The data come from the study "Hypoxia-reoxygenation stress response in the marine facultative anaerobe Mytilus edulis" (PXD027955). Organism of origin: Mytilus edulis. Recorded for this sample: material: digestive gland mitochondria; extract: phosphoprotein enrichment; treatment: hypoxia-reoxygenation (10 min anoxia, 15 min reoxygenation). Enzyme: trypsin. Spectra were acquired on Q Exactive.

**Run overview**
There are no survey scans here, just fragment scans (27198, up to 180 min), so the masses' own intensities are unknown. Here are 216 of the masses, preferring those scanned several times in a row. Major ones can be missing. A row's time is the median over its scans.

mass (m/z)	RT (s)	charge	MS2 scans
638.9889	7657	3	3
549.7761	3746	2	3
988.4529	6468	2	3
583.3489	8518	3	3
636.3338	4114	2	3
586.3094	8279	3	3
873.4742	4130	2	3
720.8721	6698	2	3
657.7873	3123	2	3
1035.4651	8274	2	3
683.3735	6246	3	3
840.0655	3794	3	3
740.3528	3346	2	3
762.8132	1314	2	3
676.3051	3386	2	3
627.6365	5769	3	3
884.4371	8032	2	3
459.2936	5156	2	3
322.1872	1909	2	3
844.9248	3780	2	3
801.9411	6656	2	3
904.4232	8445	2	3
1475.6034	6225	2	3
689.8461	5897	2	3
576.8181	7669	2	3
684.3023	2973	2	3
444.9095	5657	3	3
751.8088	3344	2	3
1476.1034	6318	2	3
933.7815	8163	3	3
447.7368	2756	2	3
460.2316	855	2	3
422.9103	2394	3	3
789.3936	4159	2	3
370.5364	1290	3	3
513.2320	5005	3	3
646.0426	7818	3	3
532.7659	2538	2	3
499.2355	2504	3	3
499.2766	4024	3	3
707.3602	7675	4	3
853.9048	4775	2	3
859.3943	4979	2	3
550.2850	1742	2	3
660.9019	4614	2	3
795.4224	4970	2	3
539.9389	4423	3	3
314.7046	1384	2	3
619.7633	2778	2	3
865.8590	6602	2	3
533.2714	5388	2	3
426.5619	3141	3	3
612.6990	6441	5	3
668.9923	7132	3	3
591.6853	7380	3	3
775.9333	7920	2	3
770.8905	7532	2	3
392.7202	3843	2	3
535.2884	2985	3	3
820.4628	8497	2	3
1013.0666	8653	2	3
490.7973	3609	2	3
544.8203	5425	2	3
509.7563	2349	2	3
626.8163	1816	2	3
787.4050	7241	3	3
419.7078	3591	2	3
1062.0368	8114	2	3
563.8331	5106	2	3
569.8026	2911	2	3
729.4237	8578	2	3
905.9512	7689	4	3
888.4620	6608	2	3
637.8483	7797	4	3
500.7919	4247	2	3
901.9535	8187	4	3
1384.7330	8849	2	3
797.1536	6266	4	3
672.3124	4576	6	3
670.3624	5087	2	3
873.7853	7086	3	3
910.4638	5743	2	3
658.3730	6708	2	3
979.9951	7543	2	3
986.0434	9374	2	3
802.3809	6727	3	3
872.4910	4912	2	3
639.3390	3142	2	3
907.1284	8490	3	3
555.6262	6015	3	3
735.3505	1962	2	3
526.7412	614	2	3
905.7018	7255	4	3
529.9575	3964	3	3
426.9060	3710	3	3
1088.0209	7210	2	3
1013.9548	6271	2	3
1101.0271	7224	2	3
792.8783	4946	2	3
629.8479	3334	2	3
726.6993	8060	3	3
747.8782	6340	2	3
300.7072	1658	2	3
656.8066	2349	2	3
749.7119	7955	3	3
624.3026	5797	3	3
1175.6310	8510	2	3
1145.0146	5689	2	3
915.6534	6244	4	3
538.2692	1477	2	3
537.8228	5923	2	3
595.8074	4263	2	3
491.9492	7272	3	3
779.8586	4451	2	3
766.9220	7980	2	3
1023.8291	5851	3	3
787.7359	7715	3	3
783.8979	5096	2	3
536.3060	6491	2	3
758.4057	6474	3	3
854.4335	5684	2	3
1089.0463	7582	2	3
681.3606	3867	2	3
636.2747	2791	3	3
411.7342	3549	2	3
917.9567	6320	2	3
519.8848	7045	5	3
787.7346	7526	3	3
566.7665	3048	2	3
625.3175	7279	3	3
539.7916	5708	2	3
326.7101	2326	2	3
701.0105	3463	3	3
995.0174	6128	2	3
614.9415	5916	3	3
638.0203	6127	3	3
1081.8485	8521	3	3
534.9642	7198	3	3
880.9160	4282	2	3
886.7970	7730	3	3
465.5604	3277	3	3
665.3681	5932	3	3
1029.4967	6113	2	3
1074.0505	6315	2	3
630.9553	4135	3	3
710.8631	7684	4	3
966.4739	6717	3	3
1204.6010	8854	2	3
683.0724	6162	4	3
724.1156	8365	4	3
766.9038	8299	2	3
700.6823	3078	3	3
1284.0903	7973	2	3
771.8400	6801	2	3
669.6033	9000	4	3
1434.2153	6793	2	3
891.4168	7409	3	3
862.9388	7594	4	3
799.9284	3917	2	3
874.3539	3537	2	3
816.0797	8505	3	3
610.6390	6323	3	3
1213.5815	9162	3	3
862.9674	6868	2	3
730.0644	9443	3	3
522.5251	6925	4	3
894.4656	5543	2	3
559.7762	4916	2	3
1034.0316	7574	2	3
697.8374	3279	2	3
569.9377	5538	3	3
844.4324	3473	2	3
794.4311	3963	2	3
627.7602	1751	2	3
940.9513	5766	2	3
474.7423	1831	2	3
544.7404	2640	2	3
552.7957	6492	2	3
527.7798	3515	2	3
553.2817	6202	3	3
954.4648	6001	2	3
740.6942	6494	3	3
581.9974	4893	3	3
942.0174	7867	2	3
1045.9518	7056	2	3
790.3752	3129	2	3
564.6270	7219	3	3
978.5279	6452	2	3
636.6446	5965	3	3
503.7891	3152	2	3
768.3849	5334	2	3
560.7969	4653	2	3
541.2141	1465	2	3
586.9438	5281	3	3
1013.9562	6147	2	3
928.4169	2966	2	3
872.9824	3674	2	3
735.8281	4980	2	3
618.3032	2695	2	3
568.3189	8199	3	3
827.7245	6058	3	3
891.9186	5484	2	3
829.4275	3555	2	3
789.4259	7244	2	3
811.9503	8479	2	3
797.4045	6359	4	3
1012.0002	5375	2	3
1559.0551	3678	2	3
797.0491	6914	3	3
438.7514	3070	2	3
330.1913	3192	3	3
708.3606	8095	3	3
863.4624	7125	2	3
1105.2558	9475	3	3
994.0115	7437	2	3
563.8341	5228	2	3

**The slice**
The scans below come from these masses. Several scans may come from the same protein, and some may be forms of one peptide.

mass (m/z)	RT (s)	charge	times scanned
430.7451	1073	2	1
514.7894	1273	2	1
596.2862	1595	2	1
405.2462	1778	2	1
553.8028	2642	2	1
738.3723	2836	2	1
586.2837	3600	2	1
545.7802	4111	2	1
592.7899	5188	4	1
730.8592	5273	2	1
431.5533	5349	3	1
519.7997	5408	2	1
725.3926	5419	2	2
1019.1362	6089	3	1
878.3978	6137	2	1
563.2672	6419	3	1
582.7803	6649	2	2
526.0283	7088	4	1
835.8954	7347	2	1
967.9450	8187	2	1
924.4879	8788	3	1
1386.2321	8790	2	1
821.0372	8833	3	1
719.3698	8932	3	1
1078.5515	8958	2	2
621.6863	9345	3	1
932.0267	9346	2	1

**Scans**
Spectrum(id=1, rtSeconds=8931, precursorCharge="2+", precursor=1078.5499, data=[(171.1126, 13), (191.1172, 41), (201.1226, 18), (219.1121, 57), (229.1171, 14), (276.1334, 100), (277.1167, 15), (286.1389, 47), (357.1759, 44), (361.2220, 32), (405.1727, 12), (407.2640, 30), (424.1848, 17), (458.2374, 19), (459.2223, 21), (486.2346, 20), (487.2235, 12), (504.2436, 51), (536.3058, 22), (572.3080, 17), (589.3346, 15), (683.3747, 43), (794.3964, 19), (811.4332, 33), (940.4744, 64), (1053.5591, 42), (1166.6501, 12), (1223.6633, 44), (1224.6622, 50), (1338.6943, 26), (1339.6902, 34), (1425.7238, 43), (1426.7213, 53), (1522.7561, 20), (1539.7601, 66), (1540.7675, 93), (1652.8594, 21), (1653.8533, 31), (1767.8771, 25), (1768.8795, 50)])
Candidate: FAGLDINSDGLIEQFEFIK
Match confidence: 99%
Next best: none close
Ions assigned:
171.1126  internal-GL
191.1172  a2
201.1226  internal-LD-CO
219.1121  b2
229.1171  internal-LD
276.1334  b3
277.1167  internal-FE
286.1389  internal-GLD
357.1759  internal-AGLD
405.1727  internal-EQF
407.2640  y3
424.1848  internal-FEF
486.2346  b5-H2O
504.2436  b5
536.3058  y4
683.3747  y5
811.4332  y6
940.4744  y7
1053.5591  y8
1166.6501  y9
1223.6633  y10
1224.6622  y10 isotope
1338.6943  y11
1339.6902  y11 isotope
1425.7238  y12
1426.7213  y12 isotope
1539.7601  y13
1540.7675  y13 isotope
1652.8594  y14
1653.8533  y14 isotope
1767.8771  y15
1768.8795  y15 isotope

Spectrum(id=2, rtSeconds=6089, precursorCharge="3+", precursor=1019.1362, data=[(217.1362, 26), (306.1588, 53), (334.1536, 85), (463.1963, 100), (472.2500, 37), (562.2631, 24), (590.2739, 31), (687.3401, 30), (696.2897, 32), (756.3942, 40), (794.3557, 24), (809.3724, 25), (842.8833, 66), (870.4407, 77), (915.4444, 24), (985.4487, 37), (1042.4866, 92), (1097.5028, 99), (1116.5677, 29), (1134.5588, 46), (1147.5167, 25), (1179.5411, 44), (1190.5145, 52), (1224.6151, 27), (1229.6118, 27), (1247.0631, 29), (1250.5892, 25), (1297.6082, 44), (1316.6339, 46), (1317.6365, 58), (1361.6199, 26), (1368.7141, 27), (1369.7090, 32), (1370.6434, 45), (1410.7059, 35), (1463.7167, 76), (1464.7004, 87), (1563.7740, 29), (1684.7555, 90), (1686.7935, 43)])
Candidate: FWEVISGEHGIDPTGSYHGDNPNQLER with an M+1 precursor
Match confidence: 90%
Next best: none close
Ions assigned:
306.1588  a2
334.1536  b2
463.1963  b3
562.2631  b4
590.2739  y10++
756.3942  y6
794.3557  y14++
842.8833  y15++
870.4407  y7
985.4487  y18++
1042.4866  y9
1179.5411  y10
1190.5145  y22++
1247.0631  y23++
1370.6434  b12
1684.7555  y15

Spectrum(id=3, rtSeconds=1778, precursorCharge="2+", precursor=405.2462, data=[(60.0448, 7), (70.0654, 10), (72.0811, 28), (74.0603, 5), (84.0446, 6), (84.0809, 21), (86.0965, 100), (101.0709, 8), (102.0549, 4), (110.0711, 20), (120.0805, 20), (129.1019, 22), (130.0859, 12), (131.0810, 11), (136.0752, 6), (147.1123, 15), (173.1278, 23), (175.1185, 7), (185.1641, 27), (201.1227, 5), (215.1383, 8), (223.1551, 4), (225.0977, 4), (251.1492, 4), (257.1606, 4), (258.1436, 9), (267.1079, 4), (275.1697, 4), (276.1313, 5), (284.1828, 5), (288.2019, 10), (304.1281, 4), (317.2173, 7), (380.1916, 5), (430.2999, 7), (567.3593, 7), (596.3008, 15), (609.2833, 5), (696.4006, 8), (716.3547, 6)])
Candidate: IEHIGLK
Match confidence: 98%
Next best: none close
Ions assigned:
84.0446  imm E-H2O
84.0809  imm K-NH3
86.0965  imm L/I
102.0549  imm E
110.0711  imm H
129.1019  y1-H2O
130.0859  y1-NH3
147.1123  y1
215.1383  a2
223.1551  internal-HI-CO
251.1492  internal-HI
267.1079  internal-EH
284.1828  y5++
317.2173  y3
380.1916  b3
430.2999  y4
567.3593  y5
696.4006  y6

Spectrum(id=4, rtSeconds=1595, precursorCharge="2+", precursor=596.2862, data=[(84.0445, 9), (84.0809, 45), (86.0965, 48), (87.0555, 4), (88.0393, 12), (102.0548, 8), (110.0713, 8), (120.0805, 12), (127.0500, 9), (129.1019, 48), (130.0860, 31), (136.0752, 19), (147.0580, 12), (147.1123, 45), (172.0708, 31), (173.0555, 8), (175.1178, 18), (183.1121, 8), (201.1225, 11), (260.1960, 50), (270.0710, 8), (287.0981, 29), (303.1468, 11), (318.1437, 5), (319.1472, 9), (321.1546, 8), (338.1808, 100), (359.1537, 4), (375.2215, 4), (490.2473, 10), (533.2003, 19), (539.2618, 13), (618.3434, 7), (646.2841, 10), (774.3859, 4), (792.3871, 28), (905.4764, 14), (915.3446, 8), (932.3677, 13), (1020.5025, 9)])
Candidate: NGDIC(+71.04)KDDLK
Match confidence: 90%
Next best: none close
Ions assigned:
84.0809  imm K-NH3
86.0965  imm L/I
87.0555  a1
88.0393  imm D
129.1019  y1-H2O
130.0860  y1-NH3
147.1123  y1
172.0708  b2
173.0555  internal-GD
260.1960  y2
270.0710  b3-NH3
287.0981  b3
303.1468  internal-C(+71.04)K
359.1537  internal-KDD
375.2215  y3
490.2473  y4
533.2003  internal-C(+71.04)KDD
539.2618  y9++
618.3434  y5
774.3859  y6-H2O
792.3871  y6
905.4764  y7
915.3446  b8-NH3
932.3677  b8
1020.5025  y8

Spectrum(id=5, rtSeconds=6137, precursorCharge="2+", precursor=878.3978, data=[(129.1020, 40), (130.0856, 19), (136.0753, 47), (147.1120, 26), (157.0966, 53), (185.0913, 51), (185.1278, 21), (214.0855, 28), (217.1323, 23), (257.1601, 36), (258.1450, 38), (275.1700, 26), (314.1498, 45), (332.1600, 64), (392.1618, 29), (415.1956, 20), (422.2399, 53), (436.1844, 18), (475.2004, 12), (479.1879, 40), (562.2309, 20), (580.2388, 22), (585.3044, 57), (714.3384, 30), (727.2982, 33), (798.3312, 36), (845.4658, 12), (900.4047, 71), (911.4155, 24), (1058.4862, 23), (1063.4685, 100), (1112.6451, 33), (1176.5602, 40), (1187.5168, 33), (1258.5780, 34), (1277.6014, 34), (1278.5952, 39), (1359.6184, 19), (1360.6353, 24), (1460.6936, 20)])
Candidate: SPFM(+15.99)TLYGEEYFQK
Match confidence: 99%
Next best: none close
Ions assigned:
129.1020  y1-H2O
130.0856  y1-NH3
136.0753  imm Y
147.1120  y1
157.0966  a2
185.0913  b2
257.1601  y2-H2O
258.1450  y2-NH3
275.1700  y2
314.1498  b3-H2O
332.1600  b3
392.1618  internal-PFM(+15.99)
415.1956  b4-CH4SO
422.2399  y3
479.1879  b4
562.2309  b5-H2O
580.2388  b5
585.3044  y4
714.3384  y5
900.4047  y7
1063.4685  y8
1176.5602  y9
1277.6014  y10
1278.5952  y10 isotope
1360.6353  y11-CH4SO

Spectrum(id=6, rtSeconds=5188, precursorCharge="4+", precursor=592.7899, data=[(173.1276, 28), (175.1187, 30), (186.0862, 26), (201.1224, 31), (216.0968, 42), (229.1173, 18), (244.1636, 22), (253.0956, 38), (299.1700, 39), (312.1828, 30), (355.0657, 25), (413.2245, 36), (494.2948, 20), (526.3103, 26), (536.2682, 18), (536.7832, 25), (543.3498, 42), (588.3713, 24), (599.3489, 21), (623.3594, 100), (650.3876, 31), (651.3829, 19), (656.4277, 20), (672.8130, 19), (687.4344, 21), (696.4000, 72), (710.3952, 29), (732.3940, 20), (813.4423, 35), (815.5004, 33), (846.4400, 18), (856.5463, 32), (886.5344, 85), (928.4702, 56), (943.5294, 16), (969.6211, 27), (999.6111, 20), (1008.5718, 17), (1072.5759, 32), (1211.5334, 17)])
Candidate: WM(+15.99)SLEELHANTTDISPITHR with an M+1 precursor
Match confidence: 80%
Next best: W(+15.99)MSLEELHANTTDISPITHR with an M+1 precursor (confidence 5%); another sequence or form (confidence 15%)
Same sequence; the site is what is uncertain.
Ions assigned for the leading candidate:
175.1187  y1
312.1828  y2
413.2245  y3
526.3103  y4
623.3594  y5
710.3952  y6

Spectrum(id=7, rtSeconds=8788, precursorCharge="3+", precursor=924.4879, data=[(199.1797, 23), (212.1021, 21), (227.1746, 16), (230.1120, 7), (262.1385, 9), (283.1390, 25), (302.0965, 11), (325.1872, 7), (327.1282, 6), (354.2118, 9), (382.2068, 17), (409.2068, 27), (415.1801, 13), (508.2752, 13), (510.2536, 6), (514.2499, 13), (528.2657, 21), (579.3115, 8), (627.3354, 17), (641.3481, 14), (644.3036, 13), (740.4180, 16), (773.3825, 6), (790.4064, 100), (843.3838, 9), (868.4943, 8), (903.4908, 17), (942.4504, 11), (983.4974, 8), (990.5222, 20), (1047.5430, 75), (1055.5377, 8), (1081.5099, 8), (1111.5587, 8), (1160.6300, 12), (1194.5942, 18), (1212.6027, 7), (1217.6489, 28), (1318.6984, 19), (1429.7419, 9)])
Candidate: LIADDLVQDGATIQTGIGSLPNAVFDK
Match confidence: 99%
Next best: none close
Ions assigned:
199.1797  a2
212.1021  internal-PN
227.1746  b2
230.1120  internal-QT
262.1385  y2
283.1390  internal-PNA
302.0965  internal-ADD
325.1872  internal-LPN
382.2068  internal-PNAV
409.2068  y3
415.1801  internal-IADD
508.2752  y4
510.2536  b5-H2O
528.2657  b5
579.3115  y5
641.3481  b6
644.3036  internal-PNAVFD
740.4180  b7
773.3825  y7-NH3
790.4064  y7
903.4908  y8
983.4974  b9
990.5222  y9
1047.5430  y10
1111.5587  b11
1160.6300  y11
1194.5942  b12-H2O
1212.6027  b12
1217.6489  y12
1318.6984  y13

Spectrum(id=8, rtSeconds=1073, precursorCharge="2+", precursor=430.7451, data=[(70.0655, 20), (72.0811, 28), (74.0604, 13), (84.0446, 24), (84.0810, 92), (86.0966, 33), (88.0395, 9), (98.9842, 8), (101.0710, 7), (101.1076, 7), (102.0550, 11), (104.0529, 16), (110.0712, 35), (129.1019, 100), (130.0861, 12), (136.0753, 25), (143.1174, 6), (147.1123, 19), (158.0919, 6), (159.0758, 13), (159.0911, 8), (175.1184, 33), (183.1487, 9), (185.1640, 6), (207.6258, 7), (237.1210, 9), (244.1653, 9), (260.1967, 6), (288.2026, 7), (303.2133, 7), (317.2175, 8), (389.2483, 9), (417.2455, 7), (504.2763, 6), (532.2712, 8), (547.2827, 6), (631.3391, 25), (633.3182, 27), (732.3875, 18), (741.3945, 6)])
Candidate: KVEDITR
Match confidence: 85%
Next best: KDISELR (confidence 5%); KVEDKNK (confidence 5%)
Different peptides fit this precursor.
Ions assigned for the leading candidate:
72.0811  imm V
74.0604  imm T
84.0446  imm E-H2O
84.0810  imm K-NH3
86.0966  imm L/I
88.0395  imm D
101.1076  a1
102.0550  imm E
158.0919  y1-NH3
175.1184  y1
389.2483  y3
504.2763  y4
633.3182  y5
732.3875  y6

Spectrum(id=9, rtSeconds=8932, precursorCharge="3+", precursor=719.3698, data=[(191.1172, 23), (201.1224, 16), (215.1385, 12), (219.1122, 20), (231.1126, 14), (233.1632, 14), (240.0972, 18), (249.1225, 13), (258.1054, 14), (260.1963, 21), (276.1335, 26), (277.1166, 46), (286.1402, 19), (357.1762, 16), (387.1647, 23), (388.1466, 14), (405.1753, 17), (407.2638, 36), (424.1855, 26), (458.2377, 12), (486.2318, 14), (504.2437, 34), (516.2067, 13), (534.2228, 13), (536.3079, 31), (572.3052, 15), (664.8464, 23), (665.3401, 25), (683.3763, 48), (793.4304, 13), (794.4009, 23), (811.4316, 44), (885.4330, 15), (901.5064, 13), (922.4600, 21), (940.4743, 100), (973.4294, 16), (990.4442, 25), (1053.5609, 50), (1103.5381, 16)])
The same neutral mass as scan 1, at another charge and at about the same time. Shared peaks include that scan's b3, b5, y3, y4, y5, y6, y7 and y8.
Candidate: FAGLDINSDGLIEQFEFIK
Match confidence: 99%
Next best: none close
Ions assigned:
191.1172  a2
219.1122  b2
240.0972  internal-EQ-H2O
249.1225  internal-FE-CO
258.1054  internal-EQ
260.1963  y2
276.1335  b3
277.1166  internal-FE
286.1402  internal-GLD
357.1762  internal-AGLD
387.1647  internal-EQF-H2O
405.1753  internal-EQF
407.2638  y3
424.1855  internal-FEF
486.2318  b5-H2O
504.2437  b5
536.3079  y4
683.3763  y5
794.4009  y6-NH3
811.4316  y6
922.4600  y7-H2O
940.4743  y7
973.4294  b10-NH3
990.4442  b10
1053.5609  y8
1103.5381  b11

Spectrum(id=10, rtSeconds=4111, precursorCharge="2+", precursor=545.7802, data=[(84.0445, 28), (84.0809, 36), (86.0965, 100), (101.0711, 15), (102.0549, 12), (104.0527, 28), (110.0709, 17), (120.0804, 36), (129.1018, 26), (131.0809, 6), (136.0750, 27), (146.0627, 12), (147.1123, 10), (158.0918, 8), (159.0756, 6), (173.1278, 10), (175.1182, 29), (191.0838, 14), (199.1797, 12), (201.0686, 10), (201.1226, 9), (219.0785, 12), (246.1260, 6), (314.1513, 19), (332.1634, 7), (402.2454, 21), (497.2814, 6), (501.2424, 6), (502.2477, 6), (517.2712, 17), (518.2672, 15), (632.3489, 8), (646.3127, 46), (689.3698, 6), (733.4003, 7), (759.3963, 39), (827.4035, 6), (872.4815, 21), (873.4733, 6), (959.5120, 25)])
Candidate: MSLIEDQVR
Match confidence: 99%
Next best: none close
Ions assigned:
84.0445  imm E-H2O
86.0965  imm L/I
101.0711  imm Q
102.0549  imm E
104.0527  imm M
158.0918  y1-NH3
173.1278  internal-SL-CO
175.1182  y1
191.0838  a2
201.0686  b2-H2O
201.1226  internal-SL
219.0785  b2
314.1513  b3-H2O
332.1634  b3
402.2454  y3
517.2712  y4
646.3127  y5
759.3963  y6
872.4815  y7
959.5120  y8

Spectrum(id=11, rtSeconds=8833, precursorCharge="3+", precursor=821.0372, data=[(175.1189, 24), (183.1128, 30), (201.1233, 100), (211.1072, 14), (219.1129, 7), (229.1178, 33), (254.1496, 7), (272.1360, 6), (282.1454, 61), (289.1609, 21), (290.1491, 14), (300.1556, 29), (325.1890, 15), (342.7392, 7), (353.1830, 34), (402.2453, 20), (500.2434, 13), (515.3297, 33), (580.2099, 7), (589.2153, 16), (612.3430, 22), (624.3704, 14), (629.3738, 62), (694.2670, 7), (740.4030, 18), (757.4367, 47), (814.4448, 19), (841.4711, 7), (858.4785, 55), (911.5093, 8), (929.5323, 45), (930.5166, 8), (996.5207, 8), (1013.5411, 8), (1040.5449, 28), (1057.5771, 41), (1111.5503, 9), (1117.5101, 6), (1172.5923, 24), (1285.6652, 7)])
Candidate: no peptide assigned

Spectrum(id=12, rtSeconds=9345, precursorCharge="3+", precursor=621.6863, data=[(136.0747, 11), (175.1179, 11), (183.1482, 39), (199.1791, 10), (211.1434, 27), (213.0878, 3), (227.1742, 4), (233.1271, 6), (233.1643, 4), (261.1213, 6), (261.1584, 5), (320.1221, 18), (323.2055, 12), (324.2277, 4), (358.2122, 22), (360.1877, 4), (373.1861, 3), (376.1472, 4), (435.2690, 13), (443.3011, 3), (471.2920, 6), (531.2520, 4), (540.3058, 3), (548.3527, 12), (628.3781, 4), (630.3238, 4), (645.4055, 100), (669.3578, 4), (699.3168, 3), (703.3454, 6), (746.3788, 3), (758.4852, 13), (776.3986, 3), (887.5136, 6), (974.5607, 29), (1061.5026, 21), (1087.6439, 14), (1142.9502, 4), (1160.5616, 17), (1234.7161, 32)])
Candidate: GDFVPIFLSEIPLLFR
Match confidence: 99%
Next best: none close
Ions assigned:
175.1179  y1
183.1482  internal-PI-CO
199.1791  internal-LL-CO
211.1434  internal-PI
227.1742  internal-LL
233.1643  internal-IF-CO
261.1584  internal-IF
320.1221  b3
323.2055  y5++
324.2277  internal-IPL
358.2122  internal-PIF
435.2690  y3
471.2920  internal-PIFL
548.3527  y4
628.3781  y5-NH3
645.4055  y5
758.4852  y6
776.3986  b7
974.5607  y8
1087.6439  y9
1234.7161  y10

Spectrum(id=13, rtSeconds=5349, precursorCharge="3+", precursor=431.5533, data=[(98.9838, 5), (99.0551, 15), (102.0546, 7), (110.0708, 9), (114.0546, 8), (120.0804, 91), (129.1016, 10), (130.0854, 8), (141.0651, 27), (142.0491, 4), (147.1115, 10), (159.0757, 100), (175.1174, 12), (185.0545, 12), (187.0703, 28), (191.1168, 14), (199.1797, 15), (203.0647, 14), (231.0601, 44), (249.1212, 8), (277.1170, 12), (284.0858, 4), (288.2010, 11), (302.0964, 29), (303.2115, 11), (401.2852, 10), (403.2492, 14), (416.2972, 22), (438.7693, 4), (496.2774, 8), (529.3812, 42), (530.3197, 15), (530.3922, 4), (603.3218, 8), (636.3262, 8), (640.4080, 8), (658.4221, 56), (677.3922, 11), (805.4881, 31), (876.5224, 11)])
Candidate: DADDAFELIRK
Match confidence: 99%
Next best: none close
Ions assigned:
102.0546  imm E
120.0804  imm F
129.1016  y1-H2O
130.0854  y1-NH3
147.1115  y1
159.0757  a2
187.0703  b2
203.0647  internal-DD-CO
231.0601  internal-DD
249.1212  internal-FE-CO
277.1170  internal-FE
284.0858  b3-H2O
302.0964  b3
303.2115  y2
403.2492  y6++
416.2972  y3
438.7693  y7++
496.2774  y8++
529.3812  y4
640.4080  y5-H2O
658.4221  y5
805.4881  y6
876.5224  y7

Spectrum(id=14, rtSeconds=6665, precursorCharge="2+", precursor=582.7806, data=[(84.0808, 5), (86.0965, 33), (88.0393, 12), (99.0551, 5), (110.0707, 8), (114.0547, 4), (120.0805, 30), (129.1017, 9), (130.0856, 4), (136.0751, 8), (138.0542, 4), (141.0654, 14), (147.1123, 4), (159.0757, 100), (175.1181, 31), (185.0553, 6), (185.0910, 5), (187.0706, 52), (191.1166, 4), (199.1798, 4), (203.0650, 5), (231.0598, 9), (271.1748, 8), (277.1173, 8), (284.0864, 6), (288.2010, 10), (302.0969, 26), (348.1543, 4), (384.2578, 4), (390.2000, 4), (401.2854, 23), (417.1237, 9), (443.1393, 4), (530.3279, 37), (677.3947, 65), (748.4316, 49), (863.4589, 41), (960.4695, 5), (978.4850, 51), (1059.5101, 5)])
Relative to scan 13, this peptide measures about 128.09 Da lighter. Shared peaks include that scan's b2 and b3. Moved by the same mass: scan 13's y2 to 175.1181 (y1 here), y3 to 288.2010 (y2 here), y4 to 401.2854 (y3 here), y5 to 530.3279 (y4 here), y6 to 677.3947 (y5 here).
Candidate: DADDAFELIR
Match confidence: 99%
Next best: none close
Ions assigned:
86.0965  imm L/I
88.0393  a1
120.0805  imm F
159.0757  a2
175.1181  y1
187.0706  b2
203.0650  internal-DD-CO
231.0598  internal-DD
271.1748  y2-NH3
277.1173  internal-FE
284.0864  b3-H2O
288.2010  y2
302.0969  b3
348.1543  internal-AFE
384.2578  y3-NH3
390.2000  internal-FEL
401.2854  y3
417.1237  b4
530.3279  y4
677.3947  y5
748.4316  y6
863.4589  y7
960.4695  y8-H2O
978.4850  y8

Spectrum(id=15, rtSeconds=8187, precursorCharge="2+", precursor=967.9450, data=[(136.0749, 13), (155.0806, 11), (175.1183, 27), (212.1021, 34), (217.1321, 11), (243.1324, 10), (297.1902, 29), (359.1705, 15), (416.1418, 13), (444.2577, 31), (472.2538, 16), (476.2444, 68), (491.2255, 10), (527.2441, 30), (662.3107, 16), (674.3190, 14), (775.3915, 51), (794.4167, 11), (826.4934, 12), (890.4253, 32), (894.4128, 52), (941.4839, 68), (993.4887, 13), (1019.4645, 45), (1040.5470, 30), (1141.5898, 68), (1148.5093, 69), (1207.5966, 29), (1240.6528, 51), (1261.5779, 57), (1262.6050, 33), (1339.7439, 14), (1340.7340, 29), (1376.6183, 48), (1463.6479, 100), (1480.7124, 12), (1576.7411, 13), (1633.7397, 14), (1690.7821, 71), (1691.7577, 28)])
Candidate: FPGGLSDLEEDIADTAER
Match confidence: 90%
Next best: none close
Ions assigned:
155.0806  internal-PG
175.1183  y1
212.1021  internal-PGG
217.1321  a2
243.1324  internal-LE
359.1705  b4
444.2577  a5
472.2538  b5
476.2444  y4
527.2441  internal-PGGLSD
662.3107  y6
674.3190  b7
775.3915  y7
890.4253  y8
894.4128  y17++
1019.4645  y9
1148.5093  y10
1261.5779  y11
1376.6183  y12
1463.6479  y13
1576.7411  y14
1633.7397  y15
1690.7821  y16
Likely co-fragmented peptide: SSFSGEVVTVFGSTGFLGR (2+), giving y8 794.4167, y9 941.4839, b10 993.4887, y10 1040.5470, y13 1339.7439

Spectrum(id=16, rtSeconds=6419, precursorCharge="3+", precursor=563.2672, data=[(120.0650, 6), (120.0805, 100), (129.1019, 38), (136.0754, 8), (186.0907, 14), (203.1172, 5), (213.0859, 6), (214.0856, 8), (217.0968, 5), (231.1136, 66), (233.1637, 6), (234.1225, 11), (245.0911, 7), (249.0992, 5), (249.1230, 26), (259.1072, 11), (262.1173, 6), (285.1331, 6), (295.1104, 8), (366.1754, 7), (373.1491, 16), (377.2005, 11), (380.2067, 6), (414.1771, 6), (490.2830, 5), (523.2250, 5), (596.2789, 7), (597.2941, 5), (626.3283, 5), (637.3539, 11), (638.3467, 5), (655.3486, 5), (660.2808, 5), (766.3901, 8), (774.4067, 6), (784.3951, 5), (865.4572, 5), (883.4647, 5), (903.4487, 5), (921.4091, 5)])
Candidate: EFNFM(+15.99)VEHFLKET with an M+1 precursor
Match confidence: 99%
Next best: none close
Ions assigned:
120.0650  y1
120.0805  imm F
234.1225  internal-FN-CO
249.1230  a2
259.1072  b2-H2O
262.1173  internal-FN
285.1331  internal-HF
295.1104  internal-FM(+15.99)
366.1754  internal-VEH
373.1491  b3-H2O
377.2005  y3
414.1771  internal-EHF
490.2830  y4
637.3539  y5
774.4067  y6
903.4487  y7

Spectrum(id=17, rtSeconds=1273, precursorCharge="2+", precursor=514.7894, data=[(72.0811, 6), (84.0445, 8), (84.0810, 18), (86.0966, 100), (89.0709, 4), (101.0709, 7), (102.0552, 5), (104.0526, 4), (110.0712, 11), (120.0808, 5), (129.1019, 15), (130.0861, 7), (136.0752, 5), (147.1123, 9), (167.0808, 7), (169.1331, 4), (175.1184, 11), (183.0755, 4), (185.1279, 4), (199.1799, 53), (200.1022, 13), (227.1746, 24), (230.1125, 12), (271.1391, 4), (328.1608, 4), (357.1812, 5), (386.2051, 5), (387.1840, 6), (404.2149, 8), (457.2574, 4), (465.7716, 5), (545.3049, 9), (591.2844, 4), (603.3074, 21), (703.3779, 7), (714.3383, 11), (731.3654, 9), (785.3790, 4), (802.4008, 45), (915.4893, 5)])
Candidate: LLAQAQQEK
Match confidence: 99%
Next best: none close
Ions assigned:
84.0445  imm E-H2O
84.0810  imm K-NH3
86.0966  imm L/I
101.0709  imm Q
102.0552  imm E
129.1019  y1-H2O
130.0861  y1-NH3
147.1123  y1
185.1279  internal-LA
199.1799  a2
200.1022  internal-AQ
227.1746  b2
271.1391  internal-AQA
328.1608  internal-QAQ
357.1812  y6-H2O++
386.2051  y3-H2O
387.1840  y3-NH3
404.2149  y3
603.3074  y5
714.3383  y6-NH3
731.3654  y6
785.3790  y7-NH3
802.4008  y7
915.4893  y8

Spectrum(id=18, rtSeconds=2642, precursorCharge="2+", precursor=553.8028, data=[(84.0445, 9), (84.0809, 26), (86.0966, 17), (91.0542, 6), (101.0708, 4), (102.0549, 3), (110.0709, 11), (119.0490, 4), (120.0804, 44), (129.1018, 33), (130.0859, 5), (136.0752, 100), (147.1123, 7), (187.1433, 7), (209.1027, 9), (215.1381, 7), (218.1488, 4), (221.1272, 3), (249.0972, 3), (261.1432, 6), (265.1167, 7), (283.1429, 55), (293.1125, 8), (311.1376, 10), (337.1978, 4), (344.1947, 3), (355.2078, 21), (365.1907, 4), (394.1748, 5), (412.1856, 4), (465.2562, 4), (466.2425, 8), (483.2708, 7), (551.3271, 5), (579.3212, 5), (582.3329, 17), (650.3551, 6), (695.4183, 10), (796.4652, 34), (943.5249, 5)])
Candidate: YFTLVQHAK
Match confidence: 99%
Next best: none close
Ions assigned:
84.0445  imm Q-NH3
84.0809  imm K-NH3
86.0966  imm L/I
101.0708  imm Q
110.0709  imm H
120.0804  imm F
129.1018  y1-H2O
130.0859  y1-NH3
136.0752  imm Y
147.1123  y1
187.1433  internal-TL-CO
209.1027  internal-HA
215.1381  internal-TL
218.1488  y2
283.1429  a2
311.1376  b2
337.1978  y3-H2O
355.2078  y3
365.1907  internal-VQH
394.1748  b3-H2O
412.1856  b3
465.2562  y4-H2O
466.2425  y4-NH3
483.2708  y4
582.3329  y5
695.4183  y6
796.4652  y7
943.5249  y8

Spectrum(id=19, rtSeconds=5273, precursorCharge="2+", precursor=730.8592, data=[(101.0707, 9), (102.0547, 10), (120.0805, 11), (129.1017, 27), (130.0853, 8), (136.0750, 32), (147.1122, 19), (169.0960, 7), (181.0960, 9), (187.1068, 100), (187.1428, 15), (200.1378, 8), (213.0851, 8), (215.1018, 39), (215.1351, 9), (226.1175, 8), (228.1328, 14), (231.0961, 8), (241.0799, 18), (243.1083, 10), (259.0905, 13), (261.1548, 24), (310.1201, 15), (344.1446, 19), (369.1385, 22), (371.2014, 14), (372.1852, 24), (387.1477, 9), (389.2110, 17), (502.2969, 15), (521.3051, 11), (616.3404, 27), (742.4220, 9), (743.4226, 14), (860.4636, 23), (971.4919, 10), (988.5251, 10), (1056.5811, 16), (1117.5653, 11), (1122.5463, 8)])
Candidate: DVEEQMLNIQNK
Match confidence: 98%
Next best: none close
Ions assigned:
101.0707  imm Q
102.0547  imm E
129.1017  y1-H2O
130.0853  y1-NH3
147.1122  y1
187.1068  a2
200.1378  internal-LN-CO
215.1018  b2
228.1328  internal-LN
231.0961  internal-EE-CO
241.0799  internal-EE-H2O
243.1083  internal-QN
259.0905  internal-EE
261.1548  y2
344.1446  b3
369.1385  internal-EEQ-H2O
371.2014  y3-H2O
372.1852  y3-NH3
387.1477  internal-EEQ
389.2110  y3
502.2969  y4
616.3404  y5
860.4636  y7
971.4919  y8-NH3
988.5251  y8
1117.5653  y9

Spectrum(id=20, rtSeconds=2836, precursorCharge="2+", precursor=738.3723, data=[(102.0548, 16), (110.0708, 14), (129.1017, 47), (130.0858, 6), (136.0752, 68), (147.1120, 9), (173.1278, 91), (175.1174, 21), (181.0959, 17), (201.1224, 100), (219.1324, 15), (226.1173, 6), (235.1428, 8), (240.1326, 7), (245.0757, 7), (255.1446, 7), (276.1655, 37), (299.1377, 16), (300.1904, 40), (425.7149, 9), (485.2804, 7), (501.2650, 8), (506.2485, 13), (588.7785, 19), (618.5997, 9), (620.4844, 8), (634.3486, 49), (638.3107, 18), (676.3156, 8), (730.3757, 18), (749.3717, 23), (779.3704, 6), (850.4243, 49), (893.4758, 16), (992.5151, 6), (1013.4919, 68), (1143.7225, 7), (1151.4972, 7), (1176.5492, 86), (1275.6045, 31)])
Candidate: SLVYYTDKTETR
Match confidence: 99%
Next best: none close
Ions assigned:
102.0548  imm E
136.0752  imm Y
173.1278  a2
175.1174  y1
201.1224  b2
276.1655  y2
300.1904  b3
425.7149  y7++
506.2485  y4
588.7785  y9++
634.3486  y5
638.3107  y10++
749.3717  y6
850.4243  y7
1013.4919  y8
1176.5492  y9
1275.6045  y10

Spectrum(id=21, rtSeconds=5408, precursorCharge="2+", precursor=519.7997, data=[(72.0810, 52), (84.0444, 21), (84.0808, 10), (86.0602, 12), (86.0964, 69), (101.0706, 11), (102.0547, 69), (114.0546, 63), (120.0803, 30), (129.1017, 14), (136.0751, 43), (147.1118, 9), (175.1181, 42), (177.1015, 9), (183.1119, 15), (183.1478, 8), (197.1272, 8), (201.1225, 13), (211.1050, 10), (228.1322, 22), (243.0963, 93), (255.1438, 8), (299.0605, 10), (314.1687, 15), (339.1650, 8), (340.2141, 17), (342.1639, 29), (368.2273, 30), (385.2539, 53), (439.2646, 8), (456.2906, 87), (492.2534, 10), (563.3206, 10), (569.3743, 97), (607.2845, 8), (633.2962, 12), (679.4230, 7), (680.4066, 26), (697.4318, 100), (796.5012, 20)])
Candidate: (+42.01)-AEVQIAPLR
Match confidence: 99%
Next best: none close
Ions assigned:
72.0810  imm V
84.0444  imm E-H2O
86.0602  a1
86.0964  imm L/I
101.0706  imm Q
102.0547  imm E
114.0546  b1
175.1181  y1
228.1322  internal-VQ
243.0963  b2
314.1687  a3
342.1639  b3
368.2273  y3-NH3
385.2539  y3
439.2646  y4-NH3
456.2906  y4
569.3743  y5
680.4066  y6-NH3
697.4318  y6
796.5012  y7

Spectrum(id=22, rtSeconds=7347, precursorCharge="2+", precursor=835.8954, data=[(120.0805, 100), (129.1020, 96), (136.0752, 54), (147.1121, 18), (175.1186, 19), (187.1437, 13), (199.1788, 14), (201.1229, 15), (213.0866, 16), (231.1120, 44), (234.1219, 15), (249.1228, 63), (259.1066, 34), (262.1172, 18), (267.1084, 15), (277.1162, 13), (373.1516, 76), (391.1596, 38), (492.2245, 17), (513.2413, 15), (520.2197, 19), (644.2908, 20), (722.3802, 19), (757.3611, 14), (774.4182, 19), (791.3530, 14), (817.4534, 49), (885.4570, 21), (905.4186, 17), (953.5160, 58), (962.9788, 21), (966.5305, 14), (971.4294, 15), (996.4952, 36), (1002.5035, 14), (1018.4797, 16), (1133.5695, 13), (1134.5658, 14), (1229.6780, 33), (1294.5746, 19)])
Candidate: EFNFMVEHFLKET
Match confidence: 90%
Next best: none close
Ions assigned:
120.0805  imm F
249.1228  a2
259.1066  b2-H2O
277.1162  b2
373.1516  b3-H2O
391.1596  b3
492.2245  internal-NFMV
513.2413  internal-VEHF
520.2197  b4-H2O
774.4182  y6
885.4570  y7-H2O
1133.5695  y9
1134.5658  y9 isotope
1294.5746  b10

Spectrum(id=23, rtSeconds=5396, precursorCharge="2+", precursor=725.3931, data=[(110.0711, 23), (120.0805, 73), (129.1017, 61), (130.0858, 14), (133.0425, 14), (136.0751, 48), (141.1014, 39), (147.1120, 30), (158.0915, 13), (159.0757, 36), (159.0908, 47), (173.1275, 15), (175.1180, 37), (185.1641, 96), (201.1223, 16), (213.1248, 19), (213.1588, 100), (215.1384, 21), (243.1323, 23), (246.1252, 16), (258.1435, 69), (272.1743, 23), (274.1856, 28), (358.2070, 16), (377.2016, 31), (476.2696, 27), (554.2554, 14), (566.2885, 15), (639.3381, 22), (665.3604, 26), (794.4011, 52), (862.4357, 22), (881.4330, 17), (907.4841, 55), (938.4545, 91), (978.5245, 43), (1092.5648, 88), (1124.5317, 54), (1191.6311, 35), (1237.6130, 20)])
Candidate: LVIWGGNAYVTEK
Match confidence: 99%
Next best: none close
Ions assigned:
129.1017  y1-H2O
130.0858  y1-NH3
136.0751  imm Y
147.1120  y1
159.0908  imm W
173.1275  internal-VT-CO
185.1641  a2
201.1223  internal-VT
213.1588  b2
258.1435  y2-H2O
377.2016  y3
476.2696  y4
554.2554  y10-NH3++
639.3381  y5
881.4330  y8
938.4545  y9
1124.5317  y10
1237.6130  y11

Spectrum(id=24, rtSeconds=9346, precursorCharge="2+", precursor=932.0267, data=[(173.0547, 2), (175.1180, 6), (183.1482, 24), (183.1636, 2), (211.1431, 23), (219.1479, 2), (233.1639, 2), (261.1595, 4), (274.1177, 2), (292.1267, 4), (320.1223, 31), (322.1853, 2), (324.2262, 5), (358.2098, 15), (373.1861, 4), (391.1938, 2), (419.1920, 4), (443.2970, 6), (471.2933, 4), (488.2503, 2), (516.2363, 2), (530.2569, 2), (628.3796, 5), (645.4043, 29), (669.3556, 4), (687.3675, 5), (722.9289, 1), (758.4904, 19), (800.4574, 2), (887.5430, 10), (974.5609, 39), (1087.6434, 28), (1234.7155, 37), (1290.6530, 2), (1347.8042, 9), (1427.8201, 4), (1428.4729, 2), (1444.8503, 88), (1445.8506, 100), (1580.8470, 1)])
The same neutral mass as scan 12, in a different charge state and at about the same time. The peaks in common include that scan's b3, y1, y5, y6, y8, y9 and y10.
Candidate: GDFVPIFLSEIPLLFR
Match confidence: 99%
Next best: none close
Ions assigned:
173.0547  b2
175.1180  y1
183.1482  internal-PI-CO
211.1431  internal-PI
233.1639  internal-IF-CO
261.1595  internal-IF
292.1267  a3
320.1223  b3
322.1853  y2
324.2262  internal-IPL
358.2098  internal-PIF
391.1938  a4
419.1920  b4
471.2933  internal-PIFL
628.3796  y5-NH3
645.4043  y5
687.3675  internal-PIFLSE
722.9289  y12++
758.4904  y6
974.5609  y8
1087.6434  y9
1234.7155  y10
1347.8042  y11
1427.8201  y12-NH3
1444.8503  y12
1445.8506  y12 isotope

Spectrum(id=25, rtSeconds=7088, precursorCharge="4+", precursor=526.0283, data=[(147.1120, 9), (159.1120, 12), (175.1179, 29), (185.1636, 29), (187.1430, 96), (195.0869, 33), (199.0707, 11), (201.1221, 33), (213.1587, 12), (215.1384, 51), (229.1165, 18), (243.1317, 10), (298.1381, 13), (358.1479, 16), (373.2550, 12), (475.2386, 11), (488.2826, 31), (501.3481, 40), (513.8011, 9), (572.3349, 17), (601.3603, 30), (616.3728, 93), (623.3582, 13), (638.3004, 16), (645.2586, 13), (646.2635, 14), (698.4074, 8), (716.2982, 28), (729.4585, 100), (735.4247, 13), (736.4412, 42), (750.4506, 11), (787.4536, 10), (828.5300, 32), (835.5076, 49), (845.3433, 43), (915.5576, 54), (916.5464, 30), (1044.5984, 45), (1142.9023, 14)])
Candidate: GHYTEGAELVESVIDVVRK
Match confidence: 99%
Next best: none close
Ions assigned:
147.1120  y1
185.1636  internal-LV-CO
195.0869  b2
201.1221  internal-VE-CO
213.1587  internal-LV
215.1384  internal-EL-CO
229.1165  internal-VE
243.1317  internal-EL
358.1479  b3
501.3481  y4
513.8011  y9-H2O++
572.3349  y10++
616.3728  y5
645.2586  b6
716.2982  b7
729.4585  y6
828.5300  y7
845.3433  b8
915.5576  y8
1044.5984  y9

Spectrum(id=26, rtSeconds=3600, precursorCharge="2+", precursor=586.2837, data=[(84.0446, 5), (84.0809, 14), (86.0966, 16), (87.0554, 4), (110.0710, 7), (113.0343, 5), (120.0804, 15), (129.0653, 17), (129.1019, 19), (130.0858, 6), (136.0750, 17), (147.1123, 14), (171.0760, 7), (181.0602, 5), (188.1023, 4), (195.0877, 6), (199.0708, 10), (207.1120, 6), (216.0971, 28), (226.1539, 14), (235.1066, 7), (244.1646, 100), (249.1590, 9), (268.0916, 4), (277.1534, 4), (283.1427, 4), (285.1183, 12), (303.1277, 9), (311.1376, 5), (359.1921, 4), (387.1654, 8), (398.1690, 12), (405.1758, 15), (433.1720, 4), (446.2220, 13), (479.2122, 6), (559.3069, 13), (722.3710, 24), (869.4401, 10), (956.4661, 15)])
Candidate: TNSFYISDPK
Match confidence: 99%
Next best: none close
Ions assigned:
84.0809  imm K-NH3
86.0966  imm L/I
87.0554  imm N
120.0804  imm F
129.1019  y1-H2O
130.0858  y1-NH3
136.0750  imm Y
147.1123  y1
188.1023  a2
199.0708  b2-NH3
207.1120  internal-SF-CO
216.0971  b2
226.1539  y2-H2O
235.1066  internal-SF
244.1646  y2
249.1590  internal-YI-CO
277.1534  internal-YI
283.1427  internal-FY-CO
285.1183  b3-H2O
303.1277  b3
311.1376  internal-FY
359.1921  y3
398.1690  internal-SFY
433.1720  b4-NH3
446.2220  y4
479.2122  internal-YISD
559.3069  y5
722.3710  y6
869.4401  y7
956.4661  y8

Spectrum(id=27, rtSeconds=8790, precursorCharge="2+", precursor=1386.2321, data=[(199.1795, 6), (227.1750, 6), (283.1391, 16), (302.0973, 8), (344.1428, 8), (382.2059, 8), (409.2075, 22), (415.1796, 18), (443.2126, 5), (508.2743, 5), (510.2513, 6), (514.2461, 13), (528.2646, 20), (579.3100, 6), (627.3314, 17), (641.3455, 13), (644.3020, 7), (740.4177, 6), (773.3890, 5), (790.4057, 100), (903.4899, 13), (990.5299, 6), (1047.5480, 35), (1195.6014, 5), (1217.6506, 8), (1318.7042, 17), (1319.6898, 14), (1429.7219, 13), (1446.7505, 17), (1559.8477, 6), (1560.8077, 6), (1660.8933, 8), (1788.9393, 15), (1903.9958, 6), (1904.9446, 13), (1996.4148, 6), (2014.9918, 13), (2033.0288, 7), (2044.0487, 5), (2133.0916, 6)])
The same neutral mass as scan 7, in a different charge state and at about the same time. The peaks in common include scan 7's y4, y5, y7, y8, y9, y10, y12 and y13.
Candidate: LIADDLVQDGATIQTGIGSLPNAVFDK
Match confidence: 99%
Next best: none close
Ions assigned:
199.1795  a2
227.1750  b2
283.1391  internal-PNA
302.0973  internal-ADD
344.1428  internal-DDL
382.2059  internal-PNAV
409.2075  y3
415.1796  internal-IADD
443.2126  internal-DDLV
508.2743  y4
510.2513  b5-H2O
528.2646  b5
579.3100  y5
641.3455  b6
644.3020  internal-PNAVFD
740.4177  b7
773.3890  y7-NH3
790.4057  y7
903.4899  y8
990.5299  y9
1047.5480  y10
1195.6014  b12-NH3
1217.6506  y12
1318.7042  y13
1429.7219  y14-NH3
1446.7505  y14
1559.8477  y15
1660.8933  y16
1788.9393  y18
1903.9958  y19
2014.9918  y20-NH3

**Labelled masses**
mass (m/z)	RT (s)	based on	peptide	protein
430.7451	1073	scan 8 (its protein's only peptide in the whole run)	KVEDITR	Uncharacterized protein (A0A8S3SXF4) (rests on one peptide)
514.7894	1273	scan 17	LLAQAQQEK	Pleckstrin homology-like domain family B member 1,Pleckstrin homology-like domain family B member 3,Pleckstrin homology-like domain family B member 2 (A0A8S3TMA2)
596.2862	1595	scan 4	NGDIC(+71.04)KDDLK	BPHL (A0A8S3RQD6)
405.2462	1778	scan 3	IEHIGLK	PRA1 family protein (A0A8S3S7D5)
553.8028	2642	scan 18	YFTLVQHAK	BPHL (A0A8S3RQD6)
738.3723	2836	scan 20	SLVYYTDKTETR	Pleckstrin homology-like domain family B member 1,Pleckstrin homology-like domain family B member 3,Pleckstrin homology-like domain family B member 2 (A0A8S3TMA2)
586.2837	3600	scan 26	TNSFYISDPK	Acetyl-CoA hydrolase/transferase N-terminal domain-containing protein (A0A8S3T9Y1)
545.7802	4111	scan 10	MSLIEDQVR	Pleckstrin homology-like domain family B member 1,Pleckstrin homology-like domain family B member 3,Pleckstrin homology-like domain family B member 2 (A0A8S3TMA2)
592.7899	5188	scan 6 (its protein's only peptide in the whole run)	WM(+15.99)SLEELHANTTDISPITHR with an M+1 precursor (site uncertain)	Nucleoside diphosphate-linked moiety X motif 6 (A0A8S3SU93) (rests on one peptide)
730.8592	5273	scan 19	DVEEQMLNIQNK	Tubulin beta chain (A0A8S3SMX0)
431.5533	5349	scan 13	DADDAFELIRK	BPHL (A0A8S3RQD6)
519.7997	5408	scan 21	(+42.01)-AEVQIAPLR	PRA1 family protein (A0A8S3S7D5)
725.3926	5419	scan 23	LVIWGGNAYVTEK	BPHL (A0A8S3RQD6)
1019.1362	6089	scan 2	FWEVISGEHGIDPTGSYHGDNPNQLER with an M+1 precursor	Tubulin beta chain (A0A8S3SMX0)
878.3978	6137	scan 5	SPFM(+15.99)TLYGEEYFQK	BPHL (A0A8S3RQD6)
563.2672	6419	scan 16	EFNFM(+15.99)VEHFLKET with an M+1 precursor	BPHL (A0A8S3RQD6)
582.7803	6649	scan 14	DADDAFELIR	BPHL (A0A8S3RQD6)
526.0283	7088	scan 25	GHYTEGAELVESVIDVVRK	Tubulin beta chain (A0A8S3SMX0)
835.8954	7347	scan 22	EFNFMVEHFLKET	BPHL (A0A8S3RQD6)
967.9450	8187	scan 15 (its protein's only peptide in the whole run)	FPGGLSDLEEDIADTAER	Nucleoside diphosphate-linked moiety X motif 6 (A0A8S3SU93) (rests on one peptide)
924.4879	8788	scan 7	LIADDLVQDGATIQTGIGSLPNAVFDK	Acetyl-CoA hydrolase/transferase N-terminal domain-containing protein (A0A8S3T9Y1)
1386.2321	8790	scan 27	LIADDLVQDGATIQTGIGSLPNAVFDK	Acetyl-CoA hydrolase/transferase N-terminal domain-containing protein (A0A8S3T9Y1)
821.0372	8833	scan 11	not assigned	-
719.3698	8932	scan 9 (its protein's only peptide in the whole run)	FAGLDINSDGLIEQFEFIK	Mytimycin (A0A8S3REY8) (rests on one peptide)
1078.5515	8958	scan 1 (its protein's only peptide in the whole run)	FAGLDINSDGLIEQFEFIK	Mytimycin (A0A8S3REY8) (rests on one peptide)
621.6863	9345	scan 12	GDFVPIFLSEIPLLFR	Acetyl-CoA hydrolase/transferase N-terminal domain-containing protein (A0A8S3T9Y1)
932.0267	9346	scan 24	GDFVPIFLSEIPLLFR	Acetyl-CoA hydrolase/transferase N-terminal domain-containing protein (A0A8S3T9Y1)

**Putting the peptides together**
- Scans 2, 19 and 25: 3 peptides of Tubulin beta chain (MEDL_33024, A0A8S3SMX0). These scans cover residues 20-46, 104-122 and 325-336 of its 451 residues.
- Scans 3 and 21: 2 peptides of PRA1 family protein (MEDL_30735, A0A8S3S7D5). These scans cover residues 2-10 and 153-159 of its 178 residues.
- Scans 4, 5, 13, 14, 16, 18, 22 and 23: 7 peptides of BPHL (MEDL_25246, A0A8S3RQD6). These scans cover residues 45-53, 143-153, 185-197, 217-230, 247-256 and 307-319 of its 319 residues.
- Scans 6 and 15: 2 peptides of Nucleoside diphosphate-linked moiety X motif 6 (MEDL_36515, A0A8S3SU93). These scans cover residues 234-251 and 309-328 of its 368 residues.
- Scans 7, 12, 24, 26 and 27: 3 peptides of Acetyl-CoA hydrolase/transferase N-terminal domain-containing protein (MEDL_43180, A0A8S3T9Y1). These scans cover residues 115-124, 134-149 and 240-266 of its 272 residues.
- Scans 10, 17 and 20: 3 peptides of Pleckstrin homology-like domain family B member 1,Pleckstrin homology-like domain family B member 3,Pleckstrin homology-like domain family B member 2 (MEDL_45466, A0A8S3TMA2). These scans cover residues 333-350 and 465-476 of its 544 residues.